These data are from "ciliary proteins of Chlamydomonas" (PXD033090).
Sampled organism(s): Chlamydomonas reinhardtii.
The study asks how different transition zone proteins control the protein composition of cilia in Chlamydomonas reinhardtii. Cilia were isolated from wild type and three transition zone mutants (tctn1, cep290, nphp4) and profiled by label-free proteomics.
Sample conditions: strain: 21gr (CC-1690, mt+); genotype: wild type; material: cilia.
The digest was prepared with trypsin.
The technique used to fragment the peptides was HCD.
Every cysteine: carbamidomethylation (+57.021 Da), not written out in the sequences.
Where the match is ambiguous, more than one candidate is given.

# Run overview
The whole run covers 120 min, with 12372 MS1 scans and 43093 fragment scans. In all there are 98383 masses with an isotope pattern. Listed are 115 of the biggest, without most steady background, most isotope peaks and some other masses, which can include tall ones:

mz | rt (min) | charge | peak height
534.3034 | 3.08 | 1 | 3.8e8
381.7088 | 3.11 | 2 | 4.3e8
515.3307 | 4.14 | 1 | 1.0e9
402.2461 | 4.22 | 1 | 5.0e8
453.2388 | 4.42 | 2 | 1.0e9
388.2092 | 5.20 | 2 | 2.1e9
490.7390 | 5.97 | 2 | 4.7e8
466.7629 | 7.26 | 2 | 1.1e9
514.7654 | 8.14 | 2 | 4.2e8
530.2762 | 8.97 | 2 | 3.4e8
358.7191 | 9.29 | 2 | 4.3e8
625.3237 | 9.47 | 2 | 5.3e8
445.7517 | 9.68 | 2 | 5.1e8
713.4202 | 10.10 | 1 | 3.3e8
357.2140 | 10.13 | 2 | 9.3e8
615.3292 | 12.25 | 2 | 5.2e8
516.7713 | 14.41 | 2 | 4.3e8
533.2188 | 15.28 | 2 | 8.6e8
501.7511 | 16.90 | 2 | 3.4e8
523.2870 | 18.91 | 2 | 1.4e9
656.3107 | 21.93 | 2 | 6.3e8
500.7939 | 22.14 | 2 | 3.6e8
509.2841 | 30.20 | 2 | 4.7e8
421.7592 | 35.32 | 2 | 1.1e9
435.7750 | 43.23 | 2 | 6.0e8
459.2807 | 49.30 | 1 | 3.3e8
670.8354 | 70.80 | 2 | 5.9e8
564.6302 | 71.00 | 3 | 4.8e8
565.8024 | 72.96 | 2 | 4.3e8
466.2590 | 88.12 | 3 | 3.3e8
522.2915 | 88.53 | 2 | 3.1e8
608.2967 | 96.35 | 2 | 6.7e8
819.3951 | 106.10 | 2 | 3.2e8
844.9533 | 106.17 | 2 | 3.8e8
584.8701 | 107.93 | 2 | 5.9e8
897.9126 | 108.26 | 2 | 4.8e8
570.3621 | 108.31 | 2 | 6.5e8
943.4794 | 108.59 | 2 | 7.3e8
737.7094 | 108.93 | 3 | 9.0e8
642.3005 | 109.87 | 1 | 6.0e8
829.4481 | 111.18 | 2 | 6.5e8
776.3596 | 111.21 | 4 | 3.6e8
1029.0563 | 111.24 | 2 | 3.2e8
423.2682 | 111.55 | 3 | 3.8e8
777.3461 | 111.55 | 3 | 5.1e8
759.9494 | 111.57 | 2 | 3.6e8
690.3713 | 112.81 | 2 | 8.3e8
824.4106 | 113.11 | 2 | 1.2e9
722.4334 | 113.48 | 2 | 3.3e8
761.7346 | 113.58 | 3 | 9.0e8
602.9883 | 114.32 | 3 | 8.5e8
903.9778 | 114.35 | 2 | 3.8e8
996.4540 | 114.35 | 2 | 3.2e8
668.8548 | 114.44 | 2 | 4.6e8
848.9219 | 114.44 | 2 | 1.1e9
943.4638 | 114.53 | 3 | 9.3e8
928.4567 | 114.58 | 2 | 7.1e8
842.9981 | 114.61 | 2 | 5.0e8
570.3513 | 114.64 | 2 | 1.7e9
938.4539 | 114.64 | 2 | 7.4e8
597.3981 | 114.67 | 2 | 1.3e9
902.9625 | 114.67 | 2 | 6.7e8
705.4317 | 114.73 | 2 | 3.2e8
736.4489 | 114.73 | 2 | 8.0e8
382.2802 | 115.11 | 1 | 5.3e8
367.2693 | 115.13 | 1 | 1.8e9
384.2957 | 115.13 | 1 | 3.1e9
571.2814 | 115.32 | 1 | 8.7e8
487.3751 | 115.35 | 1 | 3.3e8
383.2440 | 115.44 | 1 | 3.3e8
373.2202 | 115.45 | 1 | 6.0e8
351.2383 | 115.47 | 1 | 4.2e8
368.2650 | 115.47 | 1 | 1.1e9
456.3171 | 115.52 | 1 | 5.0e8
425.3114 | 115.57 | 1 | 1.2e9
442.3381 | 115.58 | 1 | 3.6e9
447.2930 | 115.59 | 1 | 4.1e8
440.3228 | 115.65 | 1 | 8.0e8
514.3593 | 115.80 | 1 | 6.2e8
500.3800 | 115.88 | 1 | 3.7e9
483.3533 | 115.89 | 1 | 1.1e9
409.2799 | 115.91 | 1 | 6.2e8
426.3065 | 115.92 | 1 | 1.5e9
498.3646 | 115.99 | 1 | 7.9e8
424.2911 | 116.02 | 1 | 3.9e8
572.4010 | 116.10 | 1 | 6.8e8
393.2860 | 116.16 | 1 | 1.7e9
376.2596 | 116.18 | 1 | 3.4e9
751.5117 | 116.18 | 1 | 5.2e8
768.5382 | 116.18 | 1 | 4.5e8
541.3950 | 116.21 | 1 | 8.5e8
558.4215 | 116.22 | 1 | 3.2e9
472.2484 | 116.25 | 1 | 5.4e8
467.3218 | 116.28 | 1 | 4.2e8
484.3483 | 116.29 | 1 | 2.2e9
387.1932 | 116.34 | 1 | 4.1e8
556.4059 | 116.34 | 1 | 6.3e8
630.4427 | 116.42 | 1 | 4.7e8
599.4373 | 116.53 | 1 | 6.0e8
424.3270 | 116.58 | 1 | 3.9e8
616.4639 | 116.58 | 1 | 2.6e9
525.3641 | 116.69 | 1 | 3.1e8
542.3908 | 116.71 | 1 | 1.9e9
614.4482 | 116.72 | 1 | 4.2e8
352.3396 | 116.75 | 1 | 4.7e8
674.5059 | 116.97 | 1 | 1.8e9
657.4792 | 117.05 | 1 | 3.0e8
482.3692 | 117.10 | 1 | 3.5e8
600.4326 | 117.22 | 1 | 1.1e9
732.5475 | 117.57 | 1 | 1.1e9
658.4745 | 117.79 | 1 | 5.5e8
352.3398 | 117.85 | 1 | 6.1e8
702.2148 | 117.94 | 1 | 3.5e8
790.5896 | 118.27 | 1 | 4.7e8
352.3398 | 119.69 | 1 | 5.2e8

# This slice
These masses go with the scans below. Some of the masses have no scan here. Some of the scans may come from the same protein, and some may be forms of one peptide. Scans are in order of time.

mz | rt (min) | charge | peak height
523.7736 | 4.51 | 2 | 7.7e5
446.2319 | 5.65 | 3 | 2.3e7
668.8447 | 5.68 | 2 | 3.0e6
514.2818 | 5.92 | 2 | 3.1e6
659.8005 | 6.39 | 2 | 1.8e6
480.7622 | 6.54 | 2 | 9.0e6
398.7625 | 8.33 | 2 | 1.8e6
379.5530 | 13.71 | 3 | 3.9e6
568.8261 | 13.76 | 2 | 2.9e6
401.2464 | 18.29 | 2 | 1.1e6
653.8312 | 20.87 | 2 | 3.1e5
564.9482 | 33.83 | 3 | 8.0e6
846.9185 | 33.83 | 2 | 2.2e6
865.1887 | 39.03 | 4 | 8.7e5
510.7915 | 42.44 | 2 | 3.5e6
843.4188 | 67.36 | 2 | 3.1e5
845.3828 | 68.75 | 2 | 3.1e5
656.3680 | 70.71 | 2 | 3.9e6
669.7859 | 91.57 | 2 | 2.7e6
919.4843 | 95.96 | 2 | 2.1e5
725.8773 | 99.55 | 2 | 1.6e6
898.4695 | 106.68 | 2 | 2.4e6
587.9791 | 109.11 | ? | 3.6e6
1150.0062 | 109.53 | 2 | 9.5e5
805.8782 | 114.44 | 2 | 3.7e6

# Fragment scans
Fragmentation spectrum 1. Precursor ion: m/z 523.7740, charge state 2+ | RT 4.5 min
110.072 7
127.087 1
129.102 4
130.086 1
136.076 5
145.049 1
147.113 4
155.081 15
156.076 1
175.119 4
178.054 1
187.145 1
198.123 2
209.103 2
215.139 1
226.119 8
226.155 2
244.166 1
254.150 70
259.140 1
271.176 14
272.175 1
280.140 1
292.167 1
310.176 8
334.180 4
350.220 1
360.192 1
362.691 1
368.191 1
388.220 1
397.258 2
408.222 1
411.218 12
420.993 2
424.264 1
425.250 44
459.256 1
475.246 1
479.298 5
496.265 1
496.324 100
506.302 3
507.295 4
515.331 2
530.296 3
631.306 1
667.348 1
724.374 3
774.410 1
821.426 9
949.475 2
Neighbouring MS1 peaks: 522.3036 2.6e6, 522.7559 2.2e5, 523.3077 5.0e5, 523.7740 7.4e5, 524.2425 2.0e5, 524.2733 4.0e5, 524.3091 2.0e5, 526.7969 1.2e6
Sequences that fit: {"PGAPGHAASGPK": "high, 99%"}
From: Uncharacterized protein (CHLRE_10g432450v5, A0A2K3D9Y6)
Ions assigned:
m/z 110.072: immonium H
m/z 127.087: a2
m/z 129.102: y1-H2O
m/z 130.086: y1-NH3
m/z 147.113: y1
m/z 155.081: b2
m/z 198.123: a3
m/z 226.119: b3
m/z 226.155: y2-H2O
m/z 244.166: y2
m/z 280.140: int. HAA
m/z 334.180: y7^2
m/z 362.691: y8^2
m/z 388.220: y4
m/z 411.218: y9^2
m/z 459.256: y5
m/z 475.246: y11^2
m/z 530.296: y6
m/z 667.348: y7
m/z 724.374: y8
m/z 821.426: y9

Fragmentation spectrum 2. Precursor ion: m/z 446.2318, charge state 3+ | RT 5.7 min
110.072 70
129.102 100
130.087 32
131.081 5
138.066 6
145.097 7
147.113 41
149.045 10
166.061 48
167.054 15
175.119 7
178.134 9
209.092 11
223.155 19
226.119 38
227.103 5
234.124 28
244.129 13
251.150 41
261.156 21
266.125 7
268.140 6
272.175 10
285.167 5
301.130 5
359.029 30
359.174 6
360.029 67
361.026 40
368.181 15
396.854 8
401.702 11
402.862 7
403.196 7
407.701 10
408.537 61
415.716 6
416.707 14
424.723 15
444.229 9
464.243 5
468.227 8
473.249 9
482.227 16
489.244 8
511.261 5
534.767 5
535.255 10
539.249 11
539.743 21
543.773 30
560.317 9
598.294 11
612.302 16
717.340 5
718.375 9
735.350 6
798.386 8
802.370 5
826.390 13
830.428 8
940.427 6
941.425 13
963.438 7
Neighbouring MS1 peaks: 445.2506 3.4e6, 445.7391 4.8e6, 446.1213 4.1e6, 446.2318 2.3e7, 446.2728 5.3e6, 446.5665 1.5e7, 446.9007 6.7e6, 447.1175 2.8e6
Sequences that fit: {"IHQRPESPMNK": "high, 99%"}
From: Kinesin motor domain-containing protein (CHLRE_12g546100v5, A0A2K3D6I6)
Ions assigned:
m/z 110.072: immonium H
m/z 129.102: y1-H2O
m/z 130.087: y1-NH3
m/z 131.081: y2^2
m/z 147.113: y1
m/z 223.155: a2
m/z 244.129: y2-NH3
m/z 251.150: b2
m/z 261.156: y2
m/z 408.537: y10^3
m/z 415.716: b7-H2O^2
m/z 424.723: b7^2
m/z 464.243: b8-H2O^2
m/z 473.249: b8^2
m/z 489.244: y4
m/z 511.261: int. QRPE
m/z 534.767: y9-H2O^2
m/z 535.255: y9-NH3^2
m/z 543.773: y9^2
m/z 612.302: y10^2
m/z 802.370: y7
m/z 830.428: b7-H2O

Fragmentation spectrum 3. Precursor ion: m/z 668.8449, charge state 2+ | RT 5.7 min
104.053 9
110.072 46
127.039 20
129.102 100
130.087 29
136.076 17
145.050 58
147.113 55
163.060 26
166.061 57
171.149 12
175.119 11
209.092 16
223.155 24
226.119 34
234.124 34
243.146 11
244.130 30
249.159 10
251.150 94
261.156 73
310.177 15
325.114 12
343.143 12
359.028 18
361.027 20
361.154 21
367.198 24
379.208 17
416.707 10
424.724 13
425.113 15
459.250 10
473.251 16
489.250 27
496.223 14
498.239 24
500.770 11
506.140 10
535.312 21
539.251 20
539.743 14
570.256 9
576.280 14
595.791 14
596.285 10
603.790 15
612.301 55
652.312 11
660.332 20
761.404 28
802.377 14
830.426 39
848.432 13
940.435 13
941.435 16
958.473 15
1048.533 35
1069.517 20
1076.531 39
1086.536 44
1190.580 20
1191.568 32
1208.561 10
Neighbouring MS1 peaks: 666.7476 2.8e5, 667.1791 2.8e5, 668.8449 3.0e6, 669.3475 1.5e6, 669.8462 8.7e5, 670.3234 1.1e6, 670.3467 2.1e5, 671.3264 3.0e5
The same neutral mass as scan 2, in a different charge state and at about the same time. Recurring here: that scan's b2, b7^2, b8^2, y1, y2, y4, y7 and y10^2.
Sequences that fit: {"IHQRPESPMNK": "high, 99%"}
From: Kinesin motor domain-containing protein (CHLRE_12g546100v5, A0A2K3D6I6)
Ions assigned:
m/z 104.053: immonium M
m/z 110.072: immonium H
m/z 129.102: y1-H2O
m/z 130.087: y1-NH3
m/z 147.113: y1
m/z 223.155: a2
m/z 243.146: y2-H2O
m/z 244.130: y2-NH3
m/z 251.150: b2
m/z 261.156: y2
m/z 343.143: int. PMN
m/z 379.208: b3
m/z 424.724: b7^2
m/z 473.251: b8^2
m/z 489.250: y4
m/z 535.312: b4
m/z 576.280: y5
m/z 595.791: b10^2
m/z 603.790: y10-NH3^2
m/z 612.301: y10^2
m/z 660.332: p-NH3^2
m/z 761.404: b6
m/z 802.377: y7
m/z 830.426: b7-H2O
m/z 848.432: b7
m/z 958.473: y8
m/z 1048.533: a9
m/z 1069.517: y9-NH3
m/z 1076.531: b9
m/z 1086.536: y9
m/z 1190.580: b10

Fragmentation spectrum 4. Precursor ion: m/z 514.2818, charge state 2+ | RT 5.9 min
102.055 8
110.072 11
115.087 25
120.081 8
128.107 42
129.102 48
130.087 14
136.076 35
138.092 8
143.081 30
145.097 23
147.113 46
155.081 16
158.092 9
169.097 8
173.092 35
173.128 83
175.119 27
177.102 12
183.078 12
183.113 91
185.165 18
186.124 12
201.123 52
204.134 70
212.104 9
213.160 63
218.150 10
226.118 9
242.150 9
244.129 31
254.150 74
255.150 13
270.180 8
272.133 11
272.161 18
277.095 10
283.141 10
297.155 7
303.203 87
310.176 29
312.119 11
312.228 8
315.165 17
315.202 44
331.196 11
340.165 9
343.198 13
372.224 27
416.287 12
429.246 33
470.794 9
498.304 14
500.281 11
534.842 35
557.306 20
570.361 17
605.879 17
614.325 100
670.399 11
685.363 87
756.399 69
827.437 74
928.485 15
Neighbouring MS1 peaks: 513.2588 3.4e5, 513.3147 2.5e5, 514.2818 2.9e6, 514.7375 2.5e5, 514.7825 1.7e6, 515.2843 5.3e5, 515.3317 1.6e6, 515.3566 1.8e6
Sequences that fit: {"VTAAAGGAGGPAK": "high, 99%"}
From: Cyclic nucleotide-binding domain-containing protein (CHLRE_08g367950v5, A0A2K3DH11)
Ions assigned:
m/z 115.087: int. AA-CO
m/z 129.102: y1-H2O
m/z 130.087: y1-NH3
m/z 143.081: int. AA
m/z 145.097: int. TA-CO
m/z 147.113: y1
m/z 155.081: int. GP
m/z 169.097: int. PA
m/z 173.092: int. TA
m/z 173.128: a2
m/z 183.113: b2-H2O
m/z 201.123: b2
m/z 212.104: int. GGP
m/z 218.150: y2
m/z 226.118: int. GPA
m/z 244.129: int. TAA
m/z 254.150: b3-H2O
m/z 272.161: b3
m/z 283.141: int. AGGP
m/z 315.165: int. TAAA
m/z 315.202: y3
m/z 343.198: b4
m/z 372.224: y4
m/z 429.246: y5
m/z 500.281: y6
m/z 557.306: y7
m/z 614.325: y8
m/z 685.363: y9
m/z 756.399: y10
m/z 827.437: y11
m/z 928.485: y12

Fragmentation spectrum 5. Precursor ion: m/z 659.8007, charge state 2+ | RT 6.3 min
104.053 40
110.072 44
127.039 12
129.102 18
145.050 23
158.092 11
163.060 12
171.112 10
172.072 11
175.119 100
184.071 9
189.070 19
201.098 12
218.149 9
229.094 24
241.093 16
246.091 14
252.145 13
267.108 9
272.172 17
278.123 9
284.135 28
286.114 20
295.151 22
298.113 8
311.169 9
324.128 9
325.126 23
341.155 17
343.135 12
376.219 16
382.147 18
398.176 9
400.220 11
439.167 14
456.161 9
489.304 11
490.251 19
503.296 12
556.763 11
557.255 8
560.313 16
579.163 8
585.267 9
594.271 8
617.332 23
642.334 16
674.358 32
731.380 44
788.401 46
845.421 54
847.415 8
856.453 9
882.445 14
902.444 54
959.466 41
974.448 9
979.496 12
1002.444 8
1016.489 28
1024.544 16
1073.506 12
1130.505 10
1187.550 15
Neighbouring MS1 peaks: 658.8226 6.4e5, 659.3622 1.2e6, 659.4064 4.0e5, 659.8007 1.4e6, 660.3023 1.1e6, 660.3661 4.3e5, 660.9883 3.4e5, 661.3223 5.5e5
Sequences that fit: {"MGGGGGGGGGGGGGGTLR": "high, 99%"}
From: Cyclic nucleotide-binding domain-containing protein (CHLRE_08g367950v5, A0A2K3DH11)
Ions assigned:
m/z 104.053: immonium M
m/z 158.092: y1-NH3
m/z 172.072: int. GGG
m/z 175.119: y1
m/z 189.070: b2
m/z 229.094: int. GGGG
m/z 246.091: b3
m/z 456.161: b7-H2O
m/z 503.296: y5
m/z 556.763: y16-H2O^2
m/z 557.255: y16-NH3^2
m/z 560.313: y6
m/z 617.332: y7
m/z 674.358: y8
m/z 731.380: y9
m/z 788.401: y10
m/z 845.421: y11
m/z 902.444: y12
m/z 959.466: y13
m/z 1016.489: y14
m/z 1073.506: y15
m/z 1187.550: y17

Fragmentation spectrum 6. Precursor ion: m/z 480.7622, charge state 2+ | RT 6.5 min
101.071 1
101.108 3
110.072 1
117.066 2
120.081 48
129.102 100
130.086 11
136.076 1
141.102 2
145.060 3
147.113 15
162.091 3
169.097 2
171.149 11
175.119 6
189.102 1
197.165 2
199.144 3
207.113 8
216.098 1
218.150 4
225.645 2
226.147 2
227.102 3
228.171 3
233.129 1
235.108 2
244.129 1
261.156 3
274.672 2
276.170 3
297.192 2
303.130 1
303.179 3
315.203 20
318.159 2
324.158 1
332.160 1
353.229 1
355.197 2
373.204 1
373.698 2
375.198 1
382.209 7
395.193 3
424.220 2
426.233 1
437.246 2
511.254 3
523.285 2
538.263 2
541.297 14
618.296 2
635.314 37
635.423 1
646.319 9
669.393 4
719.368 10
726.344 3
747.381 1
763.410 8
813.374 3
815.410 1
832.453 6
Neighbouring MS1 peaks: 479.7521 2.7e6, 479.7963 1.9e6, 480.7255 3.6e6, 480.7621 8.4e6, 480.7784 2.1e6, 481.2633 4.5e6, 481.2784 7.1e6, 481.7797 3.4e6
Sequences that fit: {"SGFKPEPAK": "high, 99%"}
From: GH16 domain-containing protein (CHLRE_12g509200v5, A0A2K3D2P5)
Ions assigned:
m/z 101.108: immonium K
m/z 117.066: a2
m/z 120.081: immonium F
m/z 129.102: y1-H2O
m/z 130.086: y1-NH3
m/z 145.060: b2
m/z 147.113: y1
m/z 218.150: y2
m/z 297.192: y3-H2O
m/z 315.203: y3
m/z 324.158: int. PEP
m/z 355.197: int. KPE
m/z 395.193: int. PEPA
m/z 426.233: y4-H2O
m/z 437.246: y8^2
m/z 523.285: y5-H2O
m/z 541.297: y5
m/z 646.319: b6
m/z 669.393: y6
m/z 726.344: b7-NH3
Another precursor seems to contribute: VVKPYAER (2+), giving y1 175.119, b2 199.144, y3 375.198, y4 538.263, y5 635.314, y6 763.410

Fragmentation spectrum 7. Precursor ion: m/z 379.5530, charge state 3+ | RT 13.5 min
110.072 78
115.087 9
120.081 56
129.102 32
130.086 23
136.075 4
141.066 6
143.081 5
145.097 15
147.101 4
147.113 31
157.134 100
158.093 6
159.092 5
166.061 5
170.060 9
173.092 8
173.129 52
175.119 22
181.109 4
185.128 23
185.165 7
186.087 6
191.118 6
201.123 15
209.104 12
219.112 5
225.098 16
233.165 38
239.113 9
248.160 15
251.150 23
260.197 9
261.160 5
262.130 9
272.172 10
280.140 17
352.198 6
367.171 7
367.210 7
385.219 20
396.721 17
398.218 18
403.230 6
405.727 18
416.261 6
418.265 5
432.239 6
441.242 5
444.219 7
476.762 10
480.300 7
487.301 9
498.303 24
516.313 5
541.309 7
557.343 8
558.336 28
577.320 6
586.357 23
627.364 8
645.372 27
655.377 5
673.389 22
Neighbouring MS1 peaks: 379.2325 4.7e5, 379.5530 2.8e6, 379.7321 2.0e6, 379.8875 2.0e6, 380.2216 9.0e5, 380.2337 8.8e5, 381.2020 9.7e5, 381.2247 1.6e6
Sequences that fit: {"ALAAHSPAGTLK": "high, 99%"}
From: Kinesin motor domain-containing protein (CHLRE_12g546100v5, A0A2K3D6I6)
Ions assigned:
m/z 110.072: immonium H
m/z 129.102: y1-H2O
m/z 130.086: y1-NH3
m/z 147.113: y1
m/z 157.134: a2
m/z 185.128: b2
m/z 201.123: y4-NH3^2
m/z 260.197: y2
m/z 280.140: int. AAH
m/z 367.171: int. AAHS
m/z 396.721: y8-H2O^2
m/z 405.727: y8^2
m/z 418.265: y4
m/z 432.239: y9-H2O^2
m/z 441.242: y9^2
m/z 476.762: y10^2
m/z 586.357: y6
m/z 655.377: y7-H2O
m/z 673.389: y7

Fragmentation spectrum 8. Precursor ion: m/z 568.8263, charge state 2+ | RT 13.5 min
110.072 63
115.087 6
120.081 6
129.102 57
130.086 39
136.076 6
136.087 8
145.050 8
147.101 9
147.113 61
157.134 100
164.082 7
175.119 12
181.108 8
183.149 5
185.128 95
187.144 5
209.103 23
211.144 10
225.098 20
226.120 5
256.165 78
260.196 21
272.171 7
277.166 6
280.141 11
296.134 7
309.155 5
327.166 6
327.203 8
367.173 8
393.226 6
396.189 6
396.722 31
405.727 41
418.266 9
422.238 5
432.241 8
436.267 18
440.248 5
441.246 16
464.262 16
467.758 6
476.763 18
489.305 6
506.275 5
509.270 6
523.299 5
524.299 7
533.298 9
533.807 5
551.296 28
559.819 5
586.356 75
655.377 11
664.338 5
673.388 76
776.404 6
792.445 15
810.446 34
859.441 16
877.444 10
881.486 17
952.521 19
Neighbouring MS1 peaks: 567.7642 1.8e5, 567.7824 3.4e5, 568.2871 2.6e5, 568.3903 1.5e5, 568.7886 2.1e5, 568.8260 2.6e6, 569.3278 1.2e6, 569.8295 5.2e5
Same neutral mass as scan 7, at another charge and at about the same time. The peaks in common include that scan's y1, y2, y4, y6, y7, y8^2, y9^2 and y10^2.
Sequences that fit: {"ALAAHSPAGTLK": "high, 99%"}
From: Kinesin motor domain-containing protein (CHLRE_12g546100v5, A0A2K3D6I6)
Ions assigned:
m/z 110.072: immonium H
m/z 129.102: y1-H2O
m/z 130.086: y1-NH3
m/z 147.113: y1
m/z 157.134: a2
m/z 181.108: int. AH-CO
m/z 185.128: b2
m/z 209.103: int. AH
m/z 225.098: int. HS
m/z 226.120: int. PAG
m/z 256.165: b3
m/z 260.196: y2
m/z 280.141: int. AAH
m/z 296.134: int. AHS
m/z 327.166: int. PAGT
m/z 327.203: b4
m/z 367.173: int. AAHS
m/z 393.226: int. LAAH
m/z 396.722: y8-H2O^2
m/z 405.727: y8^2
m/z 418.266: y4
m/z 432.241: y9-H2O^2
m/z 436.267: a5
m/z 440.248: int. PAGTL
m/z 441.246: y9^2
m/z 464.262: b5
m/z 467.758: y10-H2O^2
m/z 476.763: y10^2
m/z 489.305: y5
m/z 523.299: a6
m/z 524.299: y11-H2O^2
m/z 551.296: b6
m/z 559.819: p-H2O^2
m/z 586.356: y6
m/z 655.377: y7-H2O
m/z 673.388: y7
m/z 776.404: b9
m/z 810.446: y8
m/z 859.441: b10-H2O
m/z 877.444: b10
m/z 881.486: y9
m/z 952.521: y10

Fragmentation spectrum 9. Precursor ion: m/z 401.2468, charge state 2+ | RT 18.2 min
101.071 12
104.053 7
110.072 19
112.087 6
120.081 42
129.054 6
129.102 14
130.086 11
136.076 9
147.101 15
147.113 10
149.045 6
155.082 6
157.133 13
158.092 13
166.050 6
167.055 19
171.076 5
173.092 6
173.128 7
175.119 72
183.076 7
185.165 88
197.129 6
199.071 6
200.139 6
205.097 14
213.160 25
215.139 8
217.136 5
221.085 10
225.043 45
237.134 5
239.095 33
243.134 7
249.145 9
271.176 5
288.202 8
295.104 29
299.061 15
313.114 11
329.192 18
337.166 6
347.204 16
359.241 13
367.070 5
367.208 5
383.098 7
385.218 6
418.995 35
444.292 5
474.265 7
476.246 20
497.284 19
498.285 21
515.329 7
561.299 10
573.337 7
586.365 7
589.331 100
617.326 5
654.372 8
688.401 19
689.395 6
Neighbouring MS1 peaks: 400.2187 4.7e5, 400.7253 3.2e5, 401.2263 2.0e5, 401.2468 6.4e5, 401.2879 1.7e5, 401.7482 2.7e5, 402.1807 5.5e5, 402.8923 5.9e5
Sequences that fit: {"IVLETAR": "high, 98%"}
From: H(+)-transporting two-sector ATPase (CHLRE_10g461050v5, A8I164)
Ions assigned:
m/z 112.087: immonium R-NH3
m/z 158.092: y1-NH3
m/z 175.119: y1
m/z 185.165: a2
m/z 213.160: b2
m/z 329.192: y3-H2O
m/z 347.204: y3
m/z 476.246: y4
m/z 589.331: y5
m/z 688.401: y6

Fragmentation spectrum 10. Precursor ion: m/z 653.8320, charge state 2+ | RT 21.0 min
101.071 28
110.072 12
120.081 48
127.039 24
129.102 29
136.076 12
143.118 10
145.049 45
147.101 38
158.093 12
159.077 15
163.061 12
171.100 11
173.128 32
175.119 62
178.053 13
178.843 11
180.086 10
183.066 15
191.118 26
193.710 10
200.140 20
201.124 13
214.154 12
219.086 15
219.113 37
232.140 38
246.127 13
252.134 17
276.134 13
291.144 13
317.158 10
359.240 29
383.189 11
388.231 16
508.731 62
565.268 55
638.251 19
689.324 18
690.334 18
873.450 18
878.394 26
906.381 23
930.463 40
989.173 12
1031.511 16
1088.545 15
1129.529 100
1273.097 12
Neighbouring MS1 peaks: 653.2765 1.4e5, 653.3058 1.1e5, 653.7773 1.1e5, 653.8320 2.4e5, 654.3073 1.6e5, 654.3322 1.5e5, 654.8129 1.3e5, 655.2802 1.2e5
Sequences that fit: no reliable match

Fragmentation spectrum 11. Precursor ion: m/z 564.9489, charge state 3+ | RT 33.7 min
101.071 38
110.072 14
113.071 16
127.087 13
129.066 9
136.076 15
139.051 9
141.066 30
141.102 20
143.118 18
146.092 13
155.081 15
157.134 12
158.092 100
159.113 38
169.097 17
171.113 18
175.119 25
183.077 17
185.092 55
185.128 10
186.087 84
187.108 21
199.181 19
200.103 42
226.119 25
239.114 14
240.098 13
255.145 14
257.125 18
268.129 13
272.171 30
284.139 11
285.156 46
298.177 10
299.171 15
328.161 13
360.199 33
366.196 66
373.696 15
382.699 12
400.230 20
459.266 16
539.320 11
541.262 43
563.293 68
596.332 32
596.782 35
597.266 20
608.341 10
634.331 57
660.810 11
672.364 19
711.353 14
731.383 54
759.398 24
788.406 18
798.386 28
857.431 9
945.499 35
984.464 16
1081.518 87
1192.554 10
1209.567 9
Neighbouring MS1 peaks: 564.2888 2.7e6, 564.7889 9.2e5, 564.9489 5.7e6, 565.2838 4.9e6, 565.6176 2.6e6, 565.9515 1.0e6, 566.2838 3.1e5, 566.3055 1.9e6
Sequences that fit: {"NAVAQQPWSDHVGQR": "high, 99%"}
From: GH16 domain-containing protein (CHLRE_12g509200v5, A0A2K3D2P5)
Ions assigned:
m/z 101.071: immonium Q
m/z 110.072: immonium H
m/z 158.092: a2
m/z 175.119: y1
m/z 186.087: b2
m/z 268.129: b3-NH3
m/z 285.156: b3
m/z 299.171: int. VAQ
m/z 328.161: int. AQQ
m/z 360.199: y3
m/z 459.266: y4
m/z 541.262: y9^2
m/z 596.332: y5
m/z 596.782: y10-NH3^2
m/z 660.810: y11-NH3^2
m/z 711.353: y6
m/z 798.386: y7
m/z 984.464: y8
m/z 1081.518: y9
m/z 1192.554: y10-NH3
m/z 1209.567: y10

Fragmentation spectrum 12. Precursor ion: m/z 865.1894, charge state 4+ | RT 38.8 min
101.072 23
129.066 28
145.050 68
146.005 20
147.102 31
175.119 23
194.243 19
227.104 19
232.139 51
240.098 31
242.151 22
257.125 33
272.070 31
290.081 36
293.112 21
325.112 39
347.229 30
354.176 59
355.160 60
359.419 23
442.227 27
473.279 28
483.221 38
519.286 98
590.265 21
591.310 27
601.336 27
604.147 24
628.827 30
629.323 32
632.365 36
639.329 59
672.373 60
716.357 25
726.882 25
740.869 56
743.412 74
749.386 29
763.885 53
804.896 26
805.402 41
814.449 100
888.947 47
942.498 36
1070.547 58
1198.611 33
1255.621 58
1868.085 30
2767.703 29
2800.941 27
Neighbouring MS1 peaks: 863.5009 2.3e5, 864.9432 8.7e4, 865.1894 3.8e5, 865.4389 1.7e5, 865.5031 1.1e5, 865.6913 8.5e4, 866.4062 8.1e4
Sequences that fit: {"LQHQQLHNQQPQQPAPEQQQQQAAAQQLGR with an M+1 precursor": "fairly high, 90%"}
From: Cyclic nucleotide-binding domain-containing protein (CHLRE_08g367950v5, A0A2K3DH11)
Ions assigned:
m/z 175.119: y1
m/z 232.139: y2
m/z 242.151: b2
m/z 354.176: int. QQP
m/z 355.160: int. PEQ
m/z 473.279: y4
m/z 591.310: y11-NH3^2
m/z 601.336: y5
m/z 672.373: y6
m/z 740.869: b12^2
m/z 743.412: y7
m/z 804.896: b13^2
m/z 805.402: b13^2 13C
m/z 814.449: y8
m/z 888.947: b15^2
m/z 942.498: y9
m/z 1070.547: y10
m/z 1198.611: y11
m/z 1255.621: b10

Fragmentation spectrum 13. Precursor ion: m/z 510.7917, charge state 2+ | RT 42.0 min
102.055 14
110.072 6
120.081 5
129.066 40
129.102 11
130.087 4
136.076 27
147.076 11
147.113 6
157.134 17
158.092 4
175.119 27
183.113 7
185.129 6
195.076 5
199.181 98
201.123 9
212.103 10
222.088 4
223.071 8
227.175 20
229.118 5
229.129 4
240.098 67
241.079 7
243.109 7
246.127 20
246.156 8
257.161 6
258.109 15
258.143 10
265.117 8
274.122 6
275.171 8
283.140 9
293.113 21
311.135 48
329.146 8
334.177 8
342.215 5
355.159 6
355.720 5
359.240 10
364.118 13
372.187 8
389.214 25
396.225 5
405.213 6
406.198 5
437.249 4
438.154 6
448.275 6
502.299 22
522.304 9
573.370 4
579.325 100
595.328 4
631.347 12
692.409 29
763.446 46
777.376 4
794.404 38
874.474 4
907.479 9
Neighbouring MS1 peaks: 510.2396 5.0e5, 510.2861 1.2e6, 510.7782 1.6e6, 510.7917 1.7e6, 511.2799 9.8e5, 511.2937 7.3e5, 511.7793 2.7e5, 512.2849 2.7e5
Sequences that fit: {"LIYEINQK": "high, 99%"}
From: GH16 domain-containing protein (CHLRE_12g509200v5, A0A2K3D2P5)
Ions assigned:
m/z 102.055: immonium E
m/z 129.102: y1-H2O
m/z 130.087: y1-NH3
m/z 136.076: immonium Y
m/z 147.113: y1
m/z 199.181: a2
m/z 227.175: b2
m/z 257.161: y2-H2O
m/z 258.143: y2-NH3
m/z 275.171: y2
m/z 372.187: y3-NH3
m/z 389.214: y3
m/z 406.198: int. IYE
m/z 502.299: y4
m/z 631.347: y5
m/z 777.376: y6-NH3
m/z 794.404: y6
m/z 874.474: b7
m/z 907.479: y7
Another precursor seems to contribute: EQAIGYLAR (2+), giving y1 175.119, y2 246.156, b2 258.109, b3 329.146, y3 359.240, y4 522.304, y5 579.325, y6 692.409, y7 763.446

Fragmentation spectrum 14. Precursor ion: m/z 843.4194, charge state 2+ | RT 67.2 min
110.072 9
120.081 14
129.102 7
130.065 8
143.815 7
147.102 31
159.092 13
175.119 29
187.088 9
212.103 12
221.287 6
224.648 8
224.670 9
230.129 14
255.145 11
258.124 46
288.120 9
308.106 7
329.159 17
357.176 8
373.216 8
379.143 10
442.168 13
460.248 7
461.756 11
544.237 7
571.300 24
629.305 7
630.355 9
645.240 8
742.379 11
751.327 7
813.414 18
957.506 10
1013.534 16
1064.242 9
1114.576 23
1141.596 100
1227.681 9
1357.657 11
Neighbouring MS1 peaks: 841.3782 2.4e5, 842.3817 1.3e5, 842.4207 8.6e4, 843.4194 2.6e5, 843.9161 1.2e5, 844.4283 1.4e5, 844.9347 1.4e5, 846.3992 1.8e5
Sequences that fit: {"AWASEPSGGAAAGLSPTR": "fairly high, 90%"}
From: Cyclic nucleotide-binding domain-containing protein (CHLRE_08g367950v5, A0A2K3DH11)
Ions assigned:
m/z 159.092: immonium W
m/z 175.119: y1
m/z 230.129: a2
m/z 258.124: b2
m/z 288.120: int. ASE
m/z 329.159: b3
m/z 373.216: y3
m/z 460.248: y4
m/z 571.300: y13^2
m/z 630.355: y6
m/z 957.506: y11
m/z 1141.596: y13
m/z 1357.657: y15

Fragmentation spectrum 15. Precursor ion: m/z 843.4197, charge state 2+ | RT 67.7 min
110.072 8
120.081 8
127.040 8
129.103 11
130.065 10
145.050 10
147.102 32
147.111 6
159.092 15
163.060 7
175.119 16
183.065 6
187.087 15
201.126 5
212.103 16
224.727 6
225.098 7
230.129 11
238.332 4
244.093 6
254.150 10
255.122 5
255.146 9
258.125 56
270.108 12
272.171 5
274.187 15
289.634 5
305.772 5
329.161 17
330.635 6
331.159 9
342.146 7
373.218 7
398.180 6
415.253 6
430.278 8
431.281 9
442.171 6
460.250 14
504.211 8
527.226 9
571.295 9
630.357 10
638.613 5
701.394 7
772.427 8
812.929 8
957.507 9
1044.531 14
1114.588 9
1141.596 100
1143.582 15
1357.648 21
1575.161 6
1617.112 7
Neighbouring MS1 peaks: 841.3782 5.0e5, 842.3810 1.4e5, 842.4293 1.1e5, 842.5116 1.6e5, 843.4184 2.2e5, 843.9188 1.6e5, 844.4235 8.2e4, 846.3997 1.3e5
Same precursor as scan 14. Recurring here: scan 14's y1, y3, y4, y6, y11, y13, y13^2 and y15.
Sequences that fit: {"AWASEPSGGAAAGLSPTR": "high, 98%"}
From: Cyclic nucleotide-binding domain-containing protein (CHLRE_08g367950v5, A0A2K3DH11)
Ions assigned:
m/z 159.092: immonium W
m/z 175.119: y1
m/z 230.129: a2
m/z 258.125: b2
m/z 329.161: b3
m/z 373.218: y3
m/z 398.180: b4-H2O
m/z 460.250: y4
m/z 527.226: b5-H2O
m/z 571.295: y13^2
m/z 630.357: y6
m/z 701.394: y7
m/z 772.427: y8
m/z 957.507: y11
m/z 1044.531: y12
m/z 1141.596: y13
m/z 1357.648: y15

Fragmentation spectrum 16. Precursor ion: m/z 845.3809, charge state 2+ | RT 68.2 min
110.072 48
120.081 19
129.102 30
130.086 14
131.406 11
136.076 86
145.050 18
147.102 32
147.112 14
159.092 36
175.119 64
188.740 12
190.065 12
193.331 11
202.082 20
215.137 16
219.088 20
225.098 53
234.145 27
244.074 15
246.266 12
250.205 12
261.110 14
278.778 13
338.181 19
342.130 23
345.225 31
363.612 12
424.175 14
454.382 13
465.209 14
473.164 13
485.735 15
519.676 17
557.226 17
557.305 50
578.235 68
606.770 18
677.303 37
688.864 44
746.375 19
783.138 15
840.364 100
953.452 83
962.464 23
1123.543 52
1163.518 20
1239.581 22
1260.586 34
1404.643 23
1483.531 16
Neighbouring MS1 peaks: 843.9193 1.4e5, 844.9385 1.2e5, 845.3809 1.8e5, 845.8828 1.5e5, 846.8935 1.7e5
Sequences that fit: {"YSNSDGIIYVGCGER": "fairly high, 90%"}
From: H(+)-transporting two-sector ATPase (CHLRE_10g461050v5, A8I164)
Ions assigned:
m/z 136.076: immonium Y
m/z 175.119: y1
m/z 578.235: y5
m/z 677.303: y6
m/z 840.364: y7
m/z 953.452: y8
m/z 1123.543: y10

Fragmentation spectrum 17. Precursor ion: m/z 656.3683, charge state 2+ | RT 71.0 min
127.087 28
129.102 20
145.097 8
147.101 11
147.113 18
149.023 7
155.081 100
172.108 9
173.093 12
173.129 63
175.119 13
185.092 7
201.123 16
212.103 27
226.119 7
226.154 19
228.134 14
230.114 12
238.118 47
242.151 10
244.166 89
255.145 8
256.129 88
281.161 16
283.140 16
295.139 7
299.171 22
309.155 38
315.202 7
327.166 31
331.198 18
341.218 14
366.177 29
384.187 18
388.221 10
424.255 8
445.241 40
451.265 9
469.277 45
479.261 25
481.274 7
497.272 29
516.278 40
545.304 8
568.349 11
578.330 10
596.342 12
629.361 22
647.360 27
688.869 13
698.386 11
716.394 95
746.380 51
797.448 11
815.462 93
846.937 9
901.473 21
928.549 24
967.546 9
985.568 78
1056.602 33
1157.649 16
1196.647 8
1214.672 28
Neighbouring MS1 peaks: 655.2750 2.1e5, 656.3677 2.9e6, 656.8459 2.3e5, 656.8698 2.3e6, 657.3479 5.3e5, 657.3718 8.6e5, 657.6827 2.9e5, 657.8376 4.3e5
Sequences that fit: {"PGTAGLVSLAGGSPK": "high, 99%"}
From: Kinesin motor domain-containing protein (CHLRE_12g546100v5, A0A2K3D6I6)
Ions assigned:
m/z 127.087: a2
m/z 129.102: y1-H2O
m/z 145.097: int. TA-CO
m/z 147.113: y1
m/z 155.081: b2
m/z 173.093: int. TA
m/z 173.129: int. SL-CO
m/z 185.092: int. SP
m/z 201.123: int. SL
m/z 212.103: int. GTA-H2O
m/z 226.154: y2-H2O
m/z 228.134: a3
m/z 230.114: int. GTA
m/z 238.118: b3-H2O
m/z 242.151: int. AGL
m/z 244.166: y2
m/z 256.129: b3
m/z 299.171: a4
m/z 309.155: b4-H2O
m/z 327.166: b4
m/z 331.198: y3
m/z 341.218: int. AGLV
m/z 366.177: b5-H2O
m/z 384.187: b5
m/z 388.221: y4
m/z 445.241: y5
m/z 469.277: a6
m/z 479.261: b6-H2O
m/z 497.272: b6
m/z 516.278: y6
m/z 568.349: a7
m/z 578.330: b7-H2O
m/z 596.342: b7
m/z 629.361: y7
m/z 647.360: p-H2O^2
m/z 698.386: y8-H2O
m/z 716.394: y8
m/z 797.448: y9-H2O
m/z 815.462: y9
m/z 928.549: y10
m/z 985.568: y11
m/z 1056.602: y12
m/z 1157.649: y13
m/z 1214.672: y14

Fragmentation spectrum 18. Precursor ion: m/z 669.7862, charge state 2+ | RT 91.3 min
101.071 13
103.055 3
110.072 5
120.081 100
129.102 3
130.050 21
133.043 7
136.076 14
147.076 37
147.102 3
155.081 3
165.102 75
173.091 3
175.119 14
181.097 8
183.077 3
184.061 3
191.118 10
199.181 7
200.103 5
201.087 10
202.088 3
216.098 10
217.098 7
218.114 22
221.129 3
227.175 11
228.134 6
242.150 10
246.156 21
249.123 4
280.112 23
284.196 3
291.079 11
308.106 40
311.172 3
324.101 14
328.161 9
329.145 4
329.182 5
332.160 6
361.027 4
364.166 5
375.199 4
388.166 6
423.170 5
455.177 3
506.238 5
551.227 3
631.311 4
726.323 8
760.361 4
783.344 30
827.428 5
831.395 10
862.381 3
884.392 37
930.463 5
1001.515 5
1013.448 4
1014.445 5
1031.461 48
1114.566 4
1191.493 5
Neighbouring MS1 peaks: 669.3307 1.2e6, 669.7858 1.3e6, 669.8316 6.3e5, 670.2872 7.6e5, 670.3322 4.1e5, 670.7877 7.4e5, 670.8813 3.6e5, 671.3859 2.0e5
Sequences that fit: {"FCFTGGYMEAR": "high, 99%"}
From: GH16 domain-containing protein (CHLRE_12g509200v5, A0A2K3D2P5)
Ions assigned:
m/z 120.081: immonium F
m/z 133.043: immonium C(cam)
m/z 136.076: immonium Y
m/z 173.091: int. EA-CO
m/z 175.119: y1
m/z 183.077: int. EA-H2O
m/z 201.087: int. EA
m/z 216.098: int. TGG
m/z 221.129: int. FT-CO
m/z 246.156: y2
m/z 249.123: int. FT
m/z 280.112: a2
m/z 308.106: b2
m/z 375.199: y3
m/z 455.177: b3
m/z 506.238: y4
m/z 726.323: y6
m/z 783.344: y7
m/z 884.392: y8
m/z 1013.448: y9-H2O
m/z 1031.461: y9
m/z 1191.493: y10

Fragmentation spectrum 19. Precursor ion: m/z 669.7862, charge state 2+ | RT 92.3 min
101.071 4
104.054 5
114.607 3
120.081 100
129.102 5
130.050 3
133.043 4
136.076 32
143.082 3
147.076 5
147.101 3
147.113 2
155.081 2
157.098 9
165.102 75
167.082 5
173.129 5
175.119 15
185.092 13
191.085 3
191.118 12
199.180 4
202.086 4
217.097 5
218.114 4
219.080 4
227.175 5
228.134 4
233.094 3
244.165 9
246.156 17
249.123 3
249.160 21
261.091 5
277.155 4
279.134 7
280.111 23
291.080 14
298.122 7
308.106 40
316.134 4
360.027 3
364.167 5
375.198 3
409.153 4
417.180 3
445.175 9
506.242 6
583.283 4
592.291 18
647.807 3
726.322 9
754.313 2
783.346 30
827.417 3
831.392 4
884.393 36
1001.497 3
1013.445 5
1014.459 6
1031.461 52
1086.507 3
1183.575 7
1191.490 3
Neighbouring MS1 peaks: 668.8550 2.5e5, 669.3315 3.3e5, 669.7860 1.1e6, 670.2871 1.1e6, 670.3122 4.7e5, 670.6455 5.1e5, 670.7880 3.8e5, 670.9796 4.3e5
Same precursor as scan 18. Shared peaks include scan 18's y2, y3, y4, y6, y7, y8, y9 and y10.
Sequences that fit: {"FCFTGGYMEAR": "high, 99%"}
From: GH16 domain-containing protein (CHLRE_12g509200v5, A0A2K3D2P5)
Ions assigned:
m/z 104.054: immonium M
m/z 120.081: immonium F
m/z 133.043: immonium C(cam)
m/z 136.076: immonium Y
m/z 175.119: y1
m/z 233.094: int. ME-CO
m/z 246.156: y2
m/z 249.123: int. FT
m/z 261.091: int. ME
m/z 280.111: a2
m/z 308.106: b2
m/z 375.198: y3
m/z 409.153: int. CFT
m/z 506.242: y4
m/z 726.322: y6
m/z 783.346: y7
m/z 884.393: y8
m/z 1013.445: y9-H2O
m/z 1031.461: y9
m/z 1191.490: y10

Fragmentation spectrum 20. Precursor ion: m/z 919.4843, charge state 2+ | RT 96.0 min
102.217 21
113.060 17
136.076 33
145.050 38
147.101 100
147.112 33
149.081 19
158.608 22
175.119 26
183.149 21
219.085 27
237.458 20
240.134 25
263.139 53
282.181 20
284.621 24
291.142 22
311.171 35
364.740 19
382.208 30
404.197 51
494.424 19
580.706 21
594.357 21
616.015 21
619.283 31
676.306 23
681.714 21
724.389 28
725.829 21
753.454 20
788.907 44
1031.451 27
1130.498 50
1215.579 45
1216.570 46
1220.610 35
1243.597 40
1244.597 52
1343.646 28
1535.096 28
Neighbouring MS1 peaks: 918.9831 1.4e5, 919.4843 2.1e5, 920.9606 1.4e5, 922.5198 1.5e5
Sequences that fit: {"IPAAAAVLVEDGQGQGQGR with an M+1 precursor": "low, 60%"}
From: Cyclic nucleotide-binding domain-containing protein (CHLRE_08g367950v5, A0A2K3DH11), if the peptide is right
Ions assigned:
m/z 175.119: y1
m/z 183.149: a2
m/z 282.181: b3
m/z 594.357: b7
m/z 1031.451: y10
m/z 1130.498: y11
m/z 1243.597: y12
m/z 1244.597: y12 13C

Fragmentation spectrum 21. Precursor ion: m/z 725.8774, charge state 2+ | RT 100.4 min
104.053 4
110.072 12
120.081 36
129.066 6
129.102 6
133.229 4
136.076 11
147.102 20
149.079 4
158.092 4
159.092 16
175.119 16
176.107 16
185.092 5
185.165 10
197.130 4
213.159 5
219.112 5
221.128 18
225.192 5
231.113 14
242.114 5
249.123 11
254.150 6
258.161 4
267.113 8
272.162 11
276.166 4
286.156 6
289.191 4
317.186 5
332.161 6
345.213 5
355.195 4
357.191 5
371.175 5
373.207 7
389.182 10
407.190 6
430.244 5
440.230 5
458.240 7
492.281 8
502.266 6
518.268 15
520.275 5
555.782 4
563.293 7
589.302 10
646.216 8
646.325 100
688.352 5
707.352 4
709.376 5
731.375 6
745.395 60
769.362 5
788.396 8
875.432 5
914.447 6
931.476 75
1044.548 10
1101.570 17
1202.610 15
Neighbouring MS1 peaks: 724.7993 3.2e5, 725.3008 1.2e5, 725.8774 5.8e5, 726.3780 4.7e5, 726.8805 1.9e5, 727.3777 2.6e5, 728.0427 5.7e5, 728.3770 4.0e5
Sequences that fit: {"FTTGLWVGAGANTR": "high, 99%"}
From: GH16 domain-containing protein (CHLRE_12g509200v5, A0A2K3D2P5)
Ions assigned:
m/z 120.081: immonium F
m/z 129.066: int. GA
m/z 158.092: y1-NH3
m/z 159.092: immonium W
m/z 175.119: y1
m/z 221.128: a2
m/z 231.113: b2-H2O
m/z 249.123: b2
m/z 254.150: int. TGL-H2O
m/z 258.161: y2-H2O
m/z 272.162: int. TGL
m/z 276.166: y2
m/z 286.156: int. WV
m/z 332.161: b3-H2O
m/z 357.191: int. GLW
m/z 373.207: y8^2
m/z 389.182: b4-H2O
m/z 407.190: b4
m/z 458.240: int. TGLW
m/z 492.281: a5
m/z 502.266: b5-H2O
m/z 518.268: y5
m/z 520.275: b5
m/z 589.302: y6
m/z 646.325: y7
m/z 688.352: b6-H2O
m/z 745.395: y8
m/z 914.447: y9-NH3
m/z 931.476: y9
m/z 1044.548: y10
m/z 1101.570: y11
m/z 1202.610: y12

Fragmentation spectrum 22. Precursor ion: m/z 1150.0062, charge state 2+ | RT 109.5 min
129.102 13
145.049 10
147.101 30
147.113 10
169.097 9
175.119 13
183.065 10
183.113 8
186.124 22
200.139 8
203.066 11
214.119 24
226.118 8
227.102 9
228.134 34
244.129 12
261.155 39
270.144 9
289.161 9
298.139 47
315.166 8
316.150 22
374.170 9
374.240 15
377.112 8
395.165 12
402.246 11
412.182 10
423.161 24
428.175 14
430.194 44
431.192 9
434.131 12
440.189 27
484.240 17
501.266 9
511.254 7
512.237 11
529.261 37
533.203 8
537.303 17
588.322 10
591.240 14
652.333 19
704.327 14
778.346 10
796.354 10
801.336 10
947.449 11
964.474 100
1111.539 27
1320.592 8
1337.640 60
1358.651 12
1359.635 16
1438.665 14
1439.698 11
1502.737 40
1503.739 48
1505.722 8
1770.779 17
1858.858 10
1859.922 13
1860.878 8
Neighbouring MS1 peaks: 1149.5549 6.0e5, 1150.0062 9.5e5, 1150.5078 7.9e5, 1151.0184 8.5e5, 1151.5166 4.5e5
Sequences that fit: {"DSINVGCDTPEFPSQDYINK": "fairly high, 90%"}
From: GH16 domain-containing protein (CHLRE_12g509200v5, A0A2K3D2P5)
Ions assigned:
m/z 129.102: y1-H2O
m/z 147.113: y1
m/z 186.124: int. NV-CO
m/z 200.139: int. IN-CO
m/z 203.066: b2
m/z 214.119: int. NV
m/z 227.102: int. PE
m/z 228.134: int. IN
m/z 244.129: y2-NH3
m/z 261.155: y2
m/z 298.139: b3-H2O
m/z 315.166: int. SIN
m/z 316.150: b3
m/z 374.170: int. PEF
m/z 374.240: y3
m/z 377.112: int. CDT
m/z 412.182: b4-H2O
m/z 428.175: int. PSQD
m/z 430.194: b4
m/z 434.131: int. GCDT
m/z 501.266: a5
m/z 511.254: b5-H2O
m/z 512.237: b5-NH3
m/z 529.261: b5
m/z 537.303: y4
m/z 591.240: int. PSQDY
m/z 652.333: y5
m/z 704.327: int. PSQDYI
m/z 947.449: y8-NH3
m/z 964.474: y8
m/z 1111.539: y9
m/z 1337.640: y11
m/z 1770.779: y15

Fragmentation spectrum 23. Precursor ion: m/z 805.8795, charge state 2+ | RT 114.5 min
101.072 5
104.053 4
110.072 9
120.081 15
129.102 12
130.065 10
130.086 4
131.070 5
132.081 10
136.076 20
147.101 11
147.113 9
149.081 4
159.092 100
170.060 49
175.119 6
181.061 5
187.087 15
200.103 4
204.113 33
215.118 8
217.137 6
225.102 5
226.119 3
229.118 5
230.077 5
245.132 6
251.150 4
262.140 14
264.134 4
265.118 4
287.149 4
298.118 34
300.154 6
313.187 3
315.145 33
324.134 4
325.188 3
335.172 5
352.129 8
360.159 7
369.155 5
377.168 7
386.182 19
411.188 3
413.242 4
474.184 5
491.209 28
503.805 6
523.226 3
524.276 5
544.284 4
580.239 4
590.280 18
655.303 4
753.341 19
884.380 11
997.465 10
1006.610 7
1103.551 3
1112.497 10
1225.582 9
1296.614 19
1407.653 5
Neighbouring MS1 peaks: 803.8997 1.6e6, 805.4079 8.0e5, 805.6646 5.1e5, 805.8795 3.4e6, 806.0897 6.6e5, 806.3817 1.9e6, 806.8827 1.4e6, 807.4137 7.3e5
Sequences that fit: {"WQALDLMYVNDDK": "high, 99%"}
From: GH16 domain-containing protein (CHLRE_12g509200v5, A0A2K3D2P5)
Ions assigned:
m/z 101.072: immonium Q
m/z 104.053: immonium M
m/z 129.102: y1-H2O
m/z 130.086: y1-NH3
m/z 136.076: immonium Y
m/z 147.113: y1
m/z 159.092: immonium W
m/z 200.103: int. QA
m/z 217.137: int. LM-CO
m/z 229.118: int. LD
m/z 230.077: int. ND
m/z 245.132: int. LM
m/z 262.140: y2
m/z 287.149: a2
m/z 298.118: b2-NH3
m/z 300.154: int. ALD
m/z 313.187: int. QAL
m/z 315.145: b2
m/z 360.159: int. DLM
m/z 369.155: b3-NH3
m/z 377.168: y3
m/z 386.182: b3
m/z 413.242: int. ALDL
m/z 474.184: y4-NH3
m/z 491.209: y4
m/z 590.280: y5
m/z 753.341: y6
m/z 884.380: y7
m/z 997.465: y8
m/z 1112.497: y9
m/z 1225.582: y10
m/z 1296.614: y11
m/z 1407.653: y12-NH3

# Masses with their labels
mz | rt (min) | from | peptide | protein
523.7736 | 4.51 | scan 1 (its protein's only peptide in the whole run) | PGAPGHAASGPK | Uncharacterized protein (A0A2K3D9Y6) (rests on one peptide)
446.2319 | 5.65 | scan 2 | IHQRPESPMNK | Kinesin motor domain-containing protein (A0A2K3D6I6)
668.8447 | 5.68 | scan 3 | IHQRPESPMNK | Kinesin motor domain-containing protein (A0A2K3D6I6)
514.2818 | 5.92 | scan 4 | VTAAAGGAGGPAK | Cyclic nucleotide-binding domain-containing protein (A0A2K3DH11)
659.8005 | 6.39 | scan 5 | MGGGGGGGGGGGGGGTLR | Cyclic nucleotide-binding domain-containing protein (A0A2K3DH11)
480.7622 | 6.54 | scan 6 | SGFKPEPAK | GH16 domain-containing protein (A0A2K3D2P5)
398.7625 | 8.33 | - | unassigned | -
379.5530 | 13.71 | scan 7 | ALAAHSPAGTLK | Kinesin motor domain-containing protein (A0A2K3D6I6)
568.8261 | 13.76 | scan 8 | ALAAHSPAGTLK | Kinesin motor domain-containing protein (A0A2K3D6I6)
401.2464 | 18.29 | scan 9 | IVLETAR | H(+)-transporting two-sector ATPase (A8I164)
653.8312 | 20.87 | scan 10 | unassigned | -
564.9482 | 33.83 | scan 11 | NAVAQQPWSDHVGQR | GH16 domain-containing protein (A0A2K3D2P5)
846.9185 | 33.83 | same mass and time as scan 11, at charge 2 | NAVAQQPWSDHVGQR | GH16 domain-containing protein (A0A2K3D2P5)
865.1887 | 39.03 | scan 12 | LQHQQLHNQQPQQPAPEQQQQQAAAQQLGR with an M+1 precursor | Cyclic nucleotide-binding domain-containing protein (A0A2K3DH11)
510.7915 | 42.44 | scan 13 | LIYEINQK | GH16 domain-containing protein (A0A2K3D2P5)
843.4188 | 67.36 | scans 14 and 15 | AWASEPSGGAAAGLSPTR | Cyclic nucleotide-binding domain-containing protein (A0A2K3DH11)
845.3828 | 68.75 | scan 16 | YSNSDGIIYVGCGER | H(+)-transporting two-sector ATPase (A8I164)
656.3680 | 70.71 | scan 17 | PGTAGLVSLAGGSPK | Kinesin motor domain-containing protein (A0A2K3D6I6)
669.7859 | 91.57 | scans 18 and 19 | FCFTGGYMEAR | GH16 domain-containing protein (A0A2K3D2P5)
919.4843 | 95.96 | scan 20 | IPAAAAVLVEDGQGQGQGR with an M+1 precursor (uncertain) | Cyclic nucleotide-binding domain-containing protein (A0A2K3DH11), if the peptide is right
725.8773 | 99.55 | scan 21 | FTTGLWVGAGANTR | GH16 domain-containing protein (A0A2K3D2P5)
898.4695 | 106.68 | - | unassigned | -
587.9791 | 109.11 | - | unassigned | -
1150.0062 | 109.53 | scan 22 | DSINVGCDTPEFPSQDYINK | GH16 domain-containing protein (A0A2K3D2P5)
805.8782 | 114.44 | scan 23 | WQALDLMYVNDDK | GH16 domain-containing protein (A0A2K3D2P5)

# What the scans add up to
- Scans 2, 3, 7, 8 and 17: 3 peptides of Kinesin motor domain-containing protein (CHLRE_12g546100v5, A0A2K3D6I6). These scans cover residues 966-988 and 1012-1026 of its 1054 residues.
- Scans 4, 5, 12, 14 and 15: 4 peptides of Cyclic nucleotide-binding domain-containing protein (CHLRE_08g367950v5, A0A2K3DH11). These scans cover residues 343-355, 885-902, 1255-1284 and 1493-1510 of its 1528 residues. Scan 20 may belong here too.
- Scans 6, 11, 13, 18, 19, 21, 22 and 23: 7 peptides of GH16 domain-containing protein (CHLRE_12g509200v5, A0A2K3D2P5). These scans cover residues 24-36, 88-98, 143-157, 295-302, 362-381, 461-469 and 484-497 of its 534 residues.
- Scans 9 and 16: 2 peptides of H(+)-transporting two-sector ATPase (CHLRE_10g461050v5, A8I164). These scans cover residues 259-273 and 501-507 of its 616 residues.